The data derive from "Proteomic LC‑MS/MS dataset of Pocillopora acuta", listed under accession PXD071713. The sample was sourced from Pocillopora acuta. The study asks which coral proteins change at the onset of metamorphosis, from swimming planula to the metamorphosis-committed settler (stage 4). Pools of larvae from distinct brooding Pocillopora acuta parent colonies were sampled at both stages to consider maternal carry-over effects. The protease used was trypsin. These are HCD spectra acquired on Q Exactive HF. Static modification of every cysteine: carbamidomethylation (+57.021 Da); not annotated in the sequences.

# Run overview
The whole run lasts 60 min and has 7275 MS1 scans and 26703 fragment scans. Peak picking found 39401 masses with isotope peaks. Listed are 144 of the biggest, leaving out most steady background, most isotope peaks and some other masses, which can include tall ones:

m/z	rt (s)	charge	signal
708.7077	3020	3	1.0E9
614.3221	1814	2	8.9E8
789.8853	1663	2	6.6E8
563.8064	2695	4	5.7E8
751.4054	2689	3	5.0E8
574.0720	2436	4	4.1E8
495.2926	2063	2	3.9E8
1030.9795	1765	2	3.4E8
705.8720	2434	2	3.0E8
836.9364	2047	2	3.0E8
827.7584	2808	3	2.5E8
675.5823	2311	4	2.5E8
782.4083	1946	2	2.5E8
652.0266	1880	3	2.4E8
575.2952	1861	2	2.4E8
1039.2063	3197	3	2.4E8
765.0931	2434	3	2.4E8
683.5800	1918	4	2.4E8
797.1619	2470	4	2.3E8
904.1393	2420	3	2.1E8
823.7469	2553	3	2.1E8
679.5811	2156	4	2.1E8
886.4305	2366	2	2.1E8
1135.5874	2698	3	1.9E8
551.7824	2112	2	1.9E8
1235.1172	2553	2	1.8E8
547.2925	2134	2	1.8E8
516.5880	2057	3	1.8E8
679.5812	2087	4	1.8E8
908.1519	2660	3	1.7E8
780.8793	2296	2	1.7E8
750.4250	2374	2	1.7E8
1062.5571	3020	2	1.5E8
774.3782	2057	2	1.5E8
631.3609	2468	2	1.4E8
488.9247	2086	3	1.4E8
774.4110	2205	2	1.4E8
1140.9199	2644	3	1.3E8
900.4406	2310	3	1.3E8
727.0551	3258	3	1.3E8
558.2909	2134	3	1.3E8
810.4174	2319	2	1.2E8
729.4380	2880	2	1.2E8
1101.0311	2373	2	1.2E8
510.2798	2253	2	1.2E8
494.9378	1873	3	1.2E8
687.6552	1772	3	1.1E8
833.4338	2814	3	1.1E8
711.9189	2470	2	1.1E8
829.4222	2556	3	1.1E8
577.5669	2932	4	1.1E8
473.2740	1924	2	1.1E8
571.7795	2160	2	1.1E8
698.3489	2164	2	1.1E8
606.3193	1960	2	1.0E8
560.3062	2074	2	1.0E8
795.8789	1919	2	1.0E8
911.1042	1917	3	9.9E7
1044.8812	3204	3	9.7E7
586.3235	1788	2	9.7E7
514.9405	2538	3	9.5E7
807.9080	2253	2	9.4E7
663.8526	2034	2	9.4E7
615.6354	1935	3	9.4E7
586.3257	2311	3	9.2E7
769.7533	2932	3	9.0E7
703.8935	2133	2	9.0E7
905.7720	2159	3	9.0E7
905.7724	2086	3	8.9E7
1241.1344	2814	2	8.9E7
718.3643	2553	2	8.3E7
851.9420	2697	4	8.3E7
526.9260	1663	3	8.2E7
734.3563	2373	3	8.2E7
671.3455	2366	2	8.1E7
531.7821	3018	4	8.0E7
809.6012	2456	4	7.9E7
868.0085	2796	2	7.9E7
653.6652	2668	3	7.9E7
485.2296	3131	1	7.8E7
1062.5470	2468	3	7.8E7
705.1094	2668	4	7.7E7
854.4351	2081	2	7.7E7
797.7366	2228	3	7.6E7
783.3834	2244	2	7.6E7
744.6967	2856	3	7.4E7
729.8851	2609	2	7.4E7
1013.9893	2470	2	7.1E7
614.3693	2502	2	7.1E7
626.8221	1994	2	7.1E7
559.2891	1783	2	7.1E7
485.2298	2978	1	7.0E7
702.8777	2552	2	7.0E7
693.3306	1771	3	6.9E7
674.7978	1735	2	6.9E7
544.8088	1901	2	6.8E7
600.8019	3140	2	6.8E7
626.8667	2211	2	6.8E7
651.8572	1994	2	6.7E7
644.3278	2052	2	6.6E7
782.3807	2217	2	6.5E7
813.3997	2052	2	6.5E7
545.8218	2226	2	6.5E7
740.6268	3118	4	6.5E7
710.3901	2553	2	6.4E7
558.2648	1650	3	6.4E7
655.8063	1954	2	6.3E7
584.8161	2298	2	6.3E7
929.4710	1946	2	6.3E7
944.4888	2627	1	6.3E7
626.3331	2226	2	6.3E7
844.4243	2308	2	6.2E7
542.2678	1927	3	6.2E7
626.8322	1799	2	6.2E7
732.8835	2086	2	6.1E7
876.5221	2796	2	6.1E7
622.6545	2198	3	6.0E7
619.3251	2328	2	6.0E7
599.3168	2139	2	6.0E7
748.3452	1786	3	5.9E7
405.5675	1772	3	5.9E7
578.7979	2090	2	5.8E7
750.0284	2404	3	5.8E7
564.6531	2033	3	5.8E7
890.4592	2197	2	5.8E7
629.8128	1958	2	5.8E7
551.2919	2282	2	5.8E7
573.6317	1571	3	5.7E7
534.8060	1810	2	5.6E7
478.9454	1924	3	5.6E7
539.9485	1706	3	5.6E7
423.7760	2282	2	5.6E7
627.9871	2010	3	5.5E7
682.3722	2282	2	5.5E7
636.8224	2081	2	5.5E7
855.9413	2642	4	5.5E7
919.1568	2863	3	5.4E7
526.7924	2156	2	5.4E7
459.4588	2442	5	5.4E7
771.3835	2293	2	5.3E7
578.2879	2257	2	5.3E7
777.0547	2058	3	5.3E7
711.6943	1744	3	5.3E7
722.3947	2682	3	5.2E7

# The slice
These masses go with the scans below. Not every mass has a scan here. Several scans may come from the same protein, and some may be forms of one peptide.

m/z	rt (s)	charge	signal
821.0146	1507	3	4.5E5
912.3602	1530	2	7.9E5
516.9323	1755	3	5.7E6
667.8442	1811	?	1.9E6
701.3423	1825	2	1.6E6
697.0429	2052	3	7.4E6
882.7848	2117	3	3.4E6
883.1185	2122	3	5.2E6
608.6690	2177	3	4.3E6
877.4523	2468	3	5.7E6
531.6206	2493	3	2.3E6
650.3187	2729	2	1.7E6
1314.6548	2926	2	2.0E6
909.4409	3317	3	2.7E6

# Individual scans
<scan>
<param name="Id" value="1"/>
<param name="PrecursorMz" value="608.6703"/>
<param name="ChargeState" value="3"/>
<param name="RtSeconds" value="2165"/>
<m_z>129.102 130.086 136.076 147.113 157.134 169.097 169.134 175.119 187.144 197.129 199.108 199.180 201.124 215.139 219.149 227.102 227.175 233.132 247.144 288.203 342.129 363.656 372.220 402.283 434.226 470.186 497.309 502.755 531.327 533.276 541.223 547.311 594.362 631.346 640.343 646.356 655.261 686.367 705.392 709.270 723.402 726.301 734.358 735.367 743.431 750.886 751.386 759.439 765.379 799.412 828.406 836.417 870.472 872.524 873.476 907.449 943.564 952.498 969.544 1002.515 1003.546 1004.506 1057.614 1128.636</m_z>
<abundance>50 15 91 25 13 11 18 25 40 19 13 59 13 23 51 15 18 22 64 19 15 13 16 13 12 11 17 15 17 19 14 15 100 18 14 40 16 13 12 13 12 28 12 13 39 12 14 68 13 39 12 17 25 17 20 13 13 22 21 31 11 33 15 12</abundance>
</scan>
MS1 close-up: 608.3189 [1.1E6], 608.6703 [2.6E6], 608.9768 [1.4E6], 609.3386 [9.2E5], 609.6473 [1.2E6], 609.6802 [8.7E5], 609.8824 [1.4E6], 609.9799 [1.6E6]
Identified fragments: 129.102 is y1-H2O, 130.086 is y1-NH3, 147.113 is y1, 199.180 is a2, 227.175 is b2, 342.129 is internal PED, 402.283 is y3, 470.186 is internal PEDQ, 531.327 is y4, 533.276 is y14+++, 541.223 is internal PEDQA, 646.356 is y5, 686.367 is y12++, 750.886 is y13++, 751.386 is y13++ M+1, 759.439 is y6, 799.412 is y14++, 872.524 is y7, 943.564 is y8, 1057.614 is y9, 1128.636 is y10
Peptide: LLPEDQANAILDEVRK 90%

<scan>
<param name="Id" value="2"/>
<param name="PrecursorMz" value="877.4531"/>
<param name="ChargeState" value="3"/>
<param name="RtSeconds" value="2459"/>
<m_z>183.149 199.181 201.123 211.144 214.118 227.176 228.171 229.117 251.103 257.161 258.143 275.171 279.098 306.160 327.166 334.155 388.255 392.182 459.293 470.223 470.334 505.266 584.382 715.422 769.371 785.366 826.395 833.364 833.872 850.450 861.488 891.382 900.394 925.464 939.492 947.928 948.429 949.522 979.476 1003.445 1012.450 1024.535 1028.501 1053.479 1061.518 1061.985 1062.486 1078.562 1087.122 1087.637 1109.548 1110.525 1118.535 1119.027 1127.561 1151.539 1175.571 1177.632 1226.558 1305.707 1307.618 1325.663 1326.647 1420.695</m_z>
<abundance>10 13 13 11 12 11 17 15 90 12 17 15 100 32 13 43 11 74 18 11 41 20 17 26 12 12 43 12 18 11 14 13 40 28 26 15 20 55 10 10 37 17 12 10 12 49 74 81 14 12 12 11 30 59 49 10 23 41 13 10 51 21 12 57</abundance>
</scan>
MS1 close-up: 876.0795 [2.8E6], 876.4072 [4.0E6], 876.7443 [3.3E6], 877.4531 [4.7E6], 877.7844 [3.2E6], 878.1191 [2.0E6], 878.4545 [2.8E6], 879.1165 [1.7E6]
Identified fragments: 211.144 is b2-NH3, 228.171 is b2, 327.166 is internal PTQ, 470.223 is internal PGISD, 470.334 is y4, 584.382 is y5, 715.422 is y6, 949.522 is y8, 1078.562 is y9, 1109.548 is b11-H2O, 1110.525 is b11-NH3, 1127.561 is b11, 1177.632 is y10, 1305.707 is y11, 1325.663 is b13
Peptide: VKPGISDLSDDPTQVEAYMNPLLK 90%
Probable co-eluting peptide: DYLLVELDERDDGDEFQDALQK (3+), giving 275.171 is y2, 279.098 is b2, 388.255 is y3, 392.182 is b3, 459.293 is y4, 505.266 is b4

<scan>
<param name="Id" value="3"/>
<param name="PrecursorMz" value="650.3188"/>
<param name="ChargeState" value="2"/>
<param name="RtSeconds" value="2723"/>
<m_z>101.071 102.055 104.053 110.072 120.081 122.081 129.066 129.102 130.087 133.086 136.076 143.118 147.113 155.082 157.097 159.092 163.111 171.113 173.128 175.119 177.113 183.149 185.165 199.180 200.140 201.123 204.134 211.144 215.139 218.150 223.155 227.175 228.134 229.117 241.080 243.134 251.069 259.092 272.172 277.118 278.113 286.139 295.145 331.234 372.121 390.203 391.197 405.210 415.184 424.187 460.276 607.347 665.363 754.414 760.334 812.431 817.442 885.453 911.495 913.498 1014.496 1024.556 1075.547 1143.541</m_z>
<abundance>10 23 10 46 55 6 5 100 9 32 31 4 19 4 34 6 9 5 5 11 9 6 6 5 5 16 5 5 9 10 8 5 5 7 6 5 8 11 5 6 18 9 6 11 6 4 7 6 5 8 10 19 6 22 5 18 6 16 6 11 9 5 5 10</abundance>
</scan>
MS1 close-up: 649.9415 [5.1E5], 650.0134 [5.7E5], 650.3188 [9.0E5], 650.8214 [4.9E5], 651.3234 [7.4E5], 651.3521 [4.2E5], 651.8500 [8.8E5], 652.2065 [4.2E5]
Identified fragments: 102.055 is immonium E, 104.053 is immonium M, 120.081 is immonium F, 129.102 is a2, 130.087 is y1-NH3, 147.113 is y1, 157.097 is b2, 200.140 is y2-H2O, 201.123 is y2-NH3, 215.139 is internal EL-CO, 218.150 is y2, 229.117 is internal VE, 241.080 is internal EE-H2O, 243.134 is internal EL, 259.092 is internal EE, 277.118 is internal FE, 286.139 is b3, 295.145 is internal FF, 331.234 is y3, 390.203 is internal FEL, 415.184 is b4, 424.187 is internal FFE, 460.276 is y4, 607.347 is y5, 754.414 is y6, 885.453 is y7, 1014.496 is y8, 1143.541 is y9
Peptide: GVEEMFFELAK 99%

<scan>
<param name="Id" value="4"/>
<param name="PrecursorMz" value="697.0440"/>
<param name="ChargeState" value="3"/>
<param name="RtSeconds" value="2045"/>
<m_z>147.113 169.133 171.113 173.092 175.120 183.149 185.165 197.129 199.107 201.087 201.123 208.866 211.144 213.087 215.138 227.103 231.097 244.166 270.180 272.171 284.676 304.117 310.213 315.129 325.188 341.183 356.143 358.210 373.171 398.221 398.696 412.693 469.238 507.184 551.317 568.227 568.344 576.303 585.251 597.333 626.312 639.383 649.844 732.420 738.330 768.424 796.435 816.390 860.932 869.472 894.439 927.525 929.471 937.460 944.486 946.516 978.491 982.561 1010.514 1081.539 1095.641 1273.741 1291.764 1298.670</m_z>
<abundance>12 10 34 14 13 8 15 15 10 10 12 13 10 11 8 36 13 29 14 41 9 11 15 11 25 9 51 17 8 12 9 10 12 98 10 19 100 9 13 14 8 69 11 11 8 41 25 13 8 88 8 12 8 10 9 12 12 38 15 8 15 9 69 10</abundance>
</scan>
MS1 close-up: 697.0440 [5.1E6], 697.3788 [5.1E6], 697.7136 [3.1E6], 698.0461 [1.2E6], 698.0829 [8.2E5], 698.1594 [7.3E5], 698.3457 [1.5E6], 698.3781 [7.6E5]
Identified fragments: 147.113 is y1, 171.113 is b2, 270.180 is b3, 576.303 is y5, 649.844 is y12++, 732.420 is y6, 860.932 is y16++, 944.486 is y8, 1298.670 is y12
Peptide: GIVVTAYSPLGSPDRPFANK 90%

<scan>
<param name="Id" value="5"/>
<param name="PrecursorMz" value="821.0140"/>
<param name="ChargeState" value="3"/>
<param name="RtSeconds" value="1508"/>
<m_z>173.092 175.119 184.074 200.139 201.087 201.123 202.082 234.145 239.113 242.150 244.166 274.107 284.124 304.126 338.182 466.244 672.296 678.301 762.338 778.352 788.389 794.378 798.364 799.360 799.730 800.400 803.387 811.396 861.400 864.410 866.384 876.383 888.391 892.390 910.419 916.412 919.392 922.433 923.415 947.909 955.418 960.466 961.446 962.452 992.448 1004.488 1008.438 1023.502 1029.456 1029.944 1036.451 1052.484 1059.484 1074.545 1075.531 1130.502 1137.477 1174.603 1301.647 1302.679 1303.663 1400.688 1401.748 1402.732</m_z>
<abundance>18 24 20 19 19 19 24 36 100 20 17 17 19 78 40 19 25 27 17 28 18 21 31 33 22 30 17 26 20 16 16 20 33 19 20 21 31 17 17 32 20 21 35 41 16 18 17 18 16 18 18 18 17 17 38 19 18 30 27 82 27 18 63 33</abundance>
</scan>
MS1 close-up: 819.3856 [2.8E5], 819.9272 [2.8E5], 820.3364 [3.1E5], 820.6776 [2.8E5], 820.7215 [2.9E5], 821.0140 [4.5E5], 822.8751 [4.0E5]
Identified fragments: 184.074 is b2-H2O, 202.082 is b2, 919.392 is y17++, 947.909 is y18++, 1029.456 is y19++, 1137.477 is y9
Peptide: NSNSYGSLDLGGASHQNSM(ox)DFDK picked at isotope +1 30%; alternatively NSN(deam)SYGSLDLGGASHQNSM(ox)DFDK 25%; alternatively none of these 45%
The 1 Da shift has two readings: isotope or deamidation.

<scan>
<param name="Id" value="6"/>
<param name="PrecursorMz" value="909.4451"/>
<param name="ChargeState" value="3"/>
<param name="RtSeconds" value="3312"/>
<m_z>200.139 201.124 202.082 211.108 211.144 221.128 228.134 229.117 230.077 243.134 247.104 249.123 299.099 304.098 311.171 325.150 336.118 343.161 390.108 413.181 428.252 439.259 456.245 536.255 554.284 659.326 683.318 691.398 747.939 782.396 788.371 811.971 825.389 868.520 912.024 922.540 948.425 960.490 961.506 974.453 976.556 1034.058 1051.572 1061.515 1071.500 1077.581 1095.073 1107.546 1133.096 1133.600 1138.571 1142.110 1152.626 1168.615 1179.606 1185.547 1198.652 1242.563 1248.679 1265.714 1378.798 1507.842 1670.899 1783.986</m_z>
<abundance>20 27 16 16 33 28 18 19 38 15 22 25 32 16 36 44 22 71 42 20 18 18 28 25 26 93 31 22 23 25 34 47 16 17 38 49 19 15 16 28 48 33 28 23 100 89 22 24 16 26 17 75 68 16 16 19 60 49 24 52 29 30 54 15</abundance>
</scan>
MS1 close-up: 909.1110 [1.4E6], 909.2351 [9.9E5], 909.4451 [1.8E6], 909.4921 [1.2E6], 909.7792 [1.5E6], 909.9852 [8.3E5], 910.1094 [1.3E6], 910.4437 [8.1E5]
Identified fragments: 202.082 is a2, 230.077 is b2, 390.108 is b3, 922.540 is y9, 1051.572 is y10, 1095.073 is y20++, 1152.626 is y11, 1168.615 is y21++, 1248.679 is y12-NH3, 1265.714 is y12, 1378.798 is y13, 1507.842 is y14, 1670.899 is y15, 1783.986 is y16
Peptide: DNCFGANYIYELLTEGYGLSGLKK picked at isotope +1 90%

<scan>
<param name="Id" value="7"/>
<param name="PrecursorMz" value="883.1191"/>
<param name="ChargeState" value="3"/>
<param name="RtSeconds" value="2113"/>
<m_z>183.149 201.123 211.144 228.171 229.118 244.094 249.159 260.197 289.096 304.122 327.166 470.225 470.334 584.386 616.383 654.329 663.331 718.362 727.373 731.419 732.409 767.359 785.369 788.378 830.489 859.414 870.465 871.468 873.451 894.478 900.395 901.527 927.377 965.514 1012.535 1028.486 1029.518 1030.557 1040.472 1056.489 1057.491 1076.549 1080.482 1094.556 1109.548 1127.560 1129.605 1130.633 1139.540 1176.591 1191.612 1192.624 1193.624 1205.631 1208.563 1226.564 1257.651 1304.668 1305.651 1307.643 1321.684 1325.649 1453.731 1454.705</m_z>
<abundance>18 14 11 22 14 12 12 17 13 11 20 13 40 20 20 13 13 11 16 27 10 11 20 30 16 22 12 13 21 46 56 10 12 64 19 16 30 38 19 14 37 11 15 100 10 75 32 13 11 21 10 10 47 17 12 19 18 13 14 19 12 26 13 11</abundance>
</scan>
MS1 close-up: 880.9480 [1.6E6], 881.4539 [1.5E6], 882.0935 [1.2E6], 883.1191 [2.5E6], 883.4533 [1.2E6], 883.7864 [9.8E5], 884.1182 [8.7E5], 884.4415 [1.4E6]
Identified fragments: 201.123 is internal IS, 211.144 is b2-NH3, 228.171 is b2, 229.118 is internal DL, 260.197 is y2, 327.166 is internal PTQ, 470.225 is internal PGISD, 470.334 is y4, 654.329 is b13-H2O++, 663.331 is b13++, 718.362 is b14-H2O++, 731.419 is y6, 894.478 is y7, 965.514 is y8, 1012.535 is b10, 1030.557 is y9-CH4SO, 1076.549 is y9-H2O, 1094.556 is y9, 1109.548 is b11-H2O, 1127.560 is b11, 1176.591 is y10-NH3, 1193.624 is y10, 1304.668 is y11-NH3, 1307.643 is b13-H2O, 1321.684 is y11, 1325.649 is b13, 1453.731 is b14
Peptide: VKPGISDLSDDPTQVEAYM(ox)NPLLK picked at isotope +1 99%

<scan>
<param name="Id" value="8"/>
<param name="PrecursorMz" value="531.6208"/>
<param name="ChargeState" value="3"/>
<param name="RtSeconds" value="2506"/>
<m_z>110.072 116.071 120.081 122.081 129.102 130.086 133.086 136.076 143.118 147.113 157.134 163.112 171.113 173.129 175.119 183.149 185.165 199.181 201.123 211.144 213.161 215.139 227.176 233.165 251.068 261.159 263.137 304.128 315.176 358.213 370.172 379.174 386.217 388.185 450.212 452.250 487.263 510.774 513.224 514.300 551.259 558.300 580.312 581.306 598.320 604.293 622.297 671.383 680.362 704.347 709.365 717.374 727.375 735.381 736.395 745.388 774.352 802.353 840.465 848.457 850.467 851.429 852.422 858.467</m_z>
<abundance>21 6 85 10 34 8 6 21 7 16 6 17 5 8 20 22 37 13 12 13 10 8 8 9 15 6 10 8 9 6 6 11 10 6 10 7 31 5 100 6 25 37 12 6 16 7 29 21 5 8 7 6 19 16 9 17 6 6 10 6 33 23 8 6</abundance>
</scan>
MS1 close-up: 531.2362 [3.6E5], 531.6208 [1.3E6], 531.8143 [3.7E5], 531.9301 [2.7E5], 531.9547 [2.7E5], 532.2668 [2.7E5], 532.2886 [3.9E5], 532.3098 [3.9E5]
Identified fragments: 120.081 is immonium F, 175.119 is y1, 315.176 is y3-CH4SO, 358.213 is internal PIF, 370.172 is b4-H2O, 379.174 is y3, 386.217 is y4-CH4SO, 388.185 is b4, 450.212 is y4, 487.263 is y5-CH4SO, 551.259 is y5, 558.300 is y6-CH4SO, 580.312 is b6-H2O, 598.320 is b6, 604.293 is y6-H2O, 622.297 is y6, 671.383 is y7-CH4SO, 717.374 is y7-H2O, 727.375 is b7-H2O, 735.381 is y7, 745.388 is b7, 840.465 is b8-H2O, 848.457 is y8, 858.467 is b8
Peptide: QASTPIFLLATAGM(ox)R 99%

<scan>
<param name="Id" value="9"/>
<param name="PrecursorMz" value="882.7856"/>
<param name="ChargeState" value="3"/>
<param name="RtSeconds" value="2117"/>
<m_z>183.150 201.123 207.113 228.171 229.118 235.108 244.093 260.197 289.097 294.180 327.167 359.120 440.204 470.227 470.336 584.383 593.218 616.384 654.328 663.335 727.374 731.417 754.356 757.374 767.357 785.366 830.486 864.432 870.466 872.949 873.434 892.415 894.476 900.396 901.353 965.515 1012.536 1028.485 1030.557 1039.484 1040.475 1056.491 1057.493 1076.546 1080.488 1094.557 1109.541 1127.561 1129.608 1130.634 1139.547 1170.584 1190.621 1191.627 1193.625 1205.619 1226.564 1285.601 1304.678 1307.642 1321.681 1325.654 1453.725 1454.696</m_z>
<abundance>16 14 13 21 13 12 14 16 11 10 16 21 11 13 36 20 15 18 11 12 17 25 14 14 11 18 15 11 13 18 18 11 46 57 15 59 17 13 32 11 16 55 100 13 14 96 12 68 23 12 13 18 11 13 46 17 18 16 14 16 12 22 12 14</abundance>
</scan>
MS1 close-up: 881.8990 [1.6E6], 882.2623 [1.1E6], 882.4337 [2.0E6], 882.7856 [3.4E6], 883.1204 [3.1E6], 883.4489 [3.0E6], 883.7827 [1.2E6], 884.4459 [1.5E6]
Relative to scan 2, the neutral mass is about 16.00 Da heavier. Shared peaks include that scan's b2, b11, b13, y4 and y5. Shifted by that mass: that scan's y6 to 731.417, y8 to 965.515, y9 to 1094.557, y10 to 1193.625, y11 to 1321.681.
Identified fragments: 201.123 is internal IS, 207.113 is internal AY-CO, 228.171 is b2, 229.118 is internal DL, 235.108 is internal AY, 260.197 is y2, 327.167 is internal PTQ, 470.227 is internal PGISD, 470.336 is y4, 584.383 is y5, 654.328 is b13-H2O++, 663.335 is b13++, 727.374 is b14++, 731.417 is y6, 894.476 is y7, 965.515 is y8, 1012.536 is b10, 1030.557 is y9-CH4SO, 1076.546 is y9-H2O, 1080.488 is b20-NH3++, 1094.557 is y9, 1109.541 is b11-H2O, 1127.561 is b11, 1193.625 is y10, 1307.642 is b13-H2O, 1321.681 is y11, 1325.654 is b13, 1453.725 is b14
Peptide: VKPGISDLSDDPTQVEAYM(ox)NPLLK 99%

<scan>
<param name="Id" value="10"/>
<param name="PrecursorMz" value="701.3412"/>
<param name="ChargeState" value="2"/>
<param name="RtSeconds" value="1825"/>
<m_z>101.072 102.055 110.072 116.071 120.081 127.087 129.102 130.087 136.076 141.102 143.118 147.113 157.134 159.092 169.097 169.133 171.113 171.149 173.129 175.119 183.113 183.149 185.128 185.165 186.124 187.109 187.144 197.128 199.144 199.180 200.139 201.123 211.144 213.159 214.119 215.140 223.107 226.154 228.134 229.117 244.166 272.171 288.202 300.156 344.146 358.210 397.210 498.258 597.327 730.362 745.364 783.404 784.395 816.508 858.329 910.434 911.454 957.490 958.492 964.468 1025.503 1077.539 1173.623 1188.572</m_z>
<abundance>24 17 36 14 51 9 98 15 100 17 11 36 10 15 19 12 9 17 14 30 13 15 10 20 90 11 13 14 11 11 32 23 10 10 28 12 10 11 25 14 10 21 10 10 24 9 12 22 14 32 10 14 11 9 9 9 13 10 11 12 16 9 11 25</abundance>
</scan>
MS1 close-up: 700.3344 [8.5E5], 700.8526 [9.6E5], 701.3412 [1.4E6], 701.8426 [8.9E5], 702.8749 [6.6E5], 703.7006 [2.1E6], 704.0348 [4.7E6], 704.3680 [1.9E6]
Identified fragments: 101.072 is immonium Q, 129.102 is y1-H2O, 130.087 is y1-NH3, 136.076 is immonium Y, 147.113 is y1, 159.092 is immonium W, 186.124 is a2, 214.119 is b2, 397.210 is y3, 498.258 is y4, 597.327 is y5, 783.404 is y6, 911.454 is y7, 1025.503 is y8, 1188.572 is y9
Peptide: NVYNQWVTSYK 99%

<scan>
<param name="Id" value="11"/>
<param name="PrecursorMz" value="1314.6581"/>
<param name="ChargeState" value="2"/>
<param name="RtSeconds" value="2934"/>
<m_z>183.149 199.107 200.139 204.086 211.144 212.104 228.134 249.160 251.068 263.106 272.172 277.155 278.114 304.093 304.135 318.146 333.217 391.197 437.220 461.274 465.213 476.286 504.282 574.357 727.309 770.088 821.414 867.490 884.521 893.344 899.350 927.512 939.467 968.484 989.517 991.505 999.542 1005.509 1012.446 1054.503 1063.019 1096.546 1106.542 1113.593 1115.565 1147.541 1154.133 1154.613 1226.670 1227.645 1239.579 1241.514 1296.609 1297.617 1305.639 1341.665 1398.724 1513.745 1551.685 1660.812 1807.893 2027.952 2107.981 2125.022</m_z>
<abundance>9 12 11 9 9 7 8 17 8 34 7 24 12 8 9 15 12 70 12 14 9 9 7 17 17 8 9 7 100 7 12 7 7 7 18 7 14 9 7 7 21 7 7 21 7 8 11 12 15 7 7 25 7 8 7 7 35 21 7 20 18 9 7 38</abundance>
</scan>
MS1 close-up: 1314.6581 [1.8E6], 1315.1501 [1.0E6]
Identified fragments: 183.149 is internal LP-CO, 200.139 is a2, 211.144 is internal LP, 212.104 is internal PN, 228.134 is b2, 249.160 is internal YL-CO, 277.155 is internal YL, 278.114 is internal NY, 318.146 is internal PGY, 333.217 is y3, 391.197 is b3, 461.274 is y4, 465.213 is internal PGYF, 476.286 is a4, 504.282 is b4, 574.357 is y5, 727.309 is internal PGYFFD, 821.414 is b7, 867.490 is y8-NH3, 884.521 is y8, 968.484 is b8, 999.542 is y9, 1054.503 is y19-NH3++, 1063.019 is y19++, 1096.546 is y10-NH3, 1113.593 is y10, 1115.565 is b9, 1226.670 is y11, 1305.639 is precursor-H2O++, 1398.724 is y13, 1513.745 is y14, 1660.812 is y15, 1807.893 is y16, 2027.952 is y18, 2107.981 is y19-NH3, 2125.022 is y19
Peptide: LNYLPGYFFDGDINDPNVLQSVK 75%; alternatively none of these 25%

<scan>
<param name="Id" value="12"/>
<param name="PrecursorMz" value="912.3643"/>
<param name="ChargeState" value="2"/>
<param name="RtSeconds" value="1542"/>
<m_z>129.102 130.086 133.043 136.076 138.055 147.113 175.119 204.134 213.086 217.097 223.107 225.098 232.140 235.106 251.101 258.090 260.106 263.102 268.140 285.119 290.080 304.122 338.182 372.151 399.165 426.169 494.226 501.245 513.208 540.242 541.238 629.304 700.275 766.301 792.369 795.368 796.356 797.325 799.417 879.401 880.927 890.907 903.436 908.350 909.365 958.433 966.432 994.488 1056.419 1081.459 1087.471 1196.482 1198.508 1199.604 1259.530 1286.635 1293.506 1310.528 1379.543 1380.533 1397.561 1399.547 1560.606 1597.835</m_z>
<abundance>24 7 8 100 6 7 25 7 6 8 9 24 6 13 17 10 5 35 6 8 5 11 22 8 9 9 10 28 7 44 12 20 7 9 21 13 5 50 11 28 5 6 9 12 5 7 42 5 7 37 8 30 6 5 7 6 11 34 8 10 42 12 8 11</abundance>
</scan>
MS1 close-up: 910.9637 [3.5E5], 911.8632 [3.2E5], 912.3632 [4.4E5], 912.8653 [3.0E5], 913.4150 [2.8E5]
Identified fragments: 136.076 is immonium Y, 175.119 is y1, 223.107 is internal YS-CO, 235.106 is a2, 251.101 is internal YS, 263.102 is b2, 338.182 is y2, 426.169 is b3, 501.245 is y3, 541.238 is y8++, 629.304 is y4, 792.369 is y5, 879.401 is y6, 966.432 is y7, 1081.459 is y8, 1196.482 is y9, 1293.506 is y10-NH3, 1310.528 is y10, 1379.543 is y11-H2O, 1380.533 is y11-NH3, 1397.561 is y11
Peptide: FDYSNDDSSYQYYR picked at isotope +1 99%

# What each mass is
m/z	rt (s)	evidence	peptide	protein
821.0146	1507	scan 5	NSNSYGSLDLGGASHQNSM(ox)DFDK picked at isotope +1 (only a guess)	Apyrase (A0AAU9XFU2), if the peptide is right
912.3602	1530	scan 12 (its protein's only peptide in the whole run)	FDYSNDDSSYQYYR picked at isotope +1	F5/8 type C domain-containing protein (A0A3M6TKE2) (rests on one peptide)
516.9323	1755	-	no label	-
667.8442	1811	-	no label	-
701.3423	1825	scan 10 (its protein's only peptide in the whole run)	NVYNQWVTSYK	F5/8 type C domain-containing protein (A0A3M6TKE2) (rests on one peptide)
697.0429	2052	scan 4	GIVVTAYSPLGSPDRPFANK	NADP-dependent oxidoreductase domain-containing protein (A0AAU9WP74)
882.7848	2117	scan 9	VKPGISDLSDDPTQVEAYM(ox)NPLLK	Apyrase (A0AAU9XFU2)
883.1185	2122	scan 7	VKPGISDLSDDPTQVEAYM(ox)NPLLK picked at isotope +1	Apyrase (A0AAU9XFU2)
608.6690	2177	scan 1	LLPEDQANAILDEVRK	Apyrase (A0AAU9XFU2)
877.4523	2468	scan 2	VKPGISDLSDDPTQVEAYMNPLLK	Apyrase (A0AAU9XFU2)
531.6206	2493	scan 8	QASTPIFLLATAGM(ox)R	Apyrase (A0AAU9XFU2)
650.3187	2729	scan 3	GVEEMFFELAK	Ras-related protein Rab-21 (A0A3M6UZ49)
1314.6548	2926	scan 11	LNYLPGYFFDGDINDPNVLQSVK (uncertain)	-
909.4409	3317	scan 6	DNCFGANYIYELLTEGYGLSGLKK picked at isotope +1	Apyrase (A0AAU9XFU2)

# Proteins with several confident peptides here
- Scans 1, 2, 6, 7, 8 and 9: 4 peptides of Apyrase (PMEA_00023232, A0AAU9XFU2, Pocillopora meandrina). These scans cover residues 73-96, 107-137 and 317-340 of its 368 residues. Scan 5 may belong here too.
- Scans 10 and 12: 2 peptides of F5/8 type C domain-containing protein (pdam_00005599, A0A3M6TKE2, Pocillopora damicornis). These scans cover residues 314-338 of its 621 residues.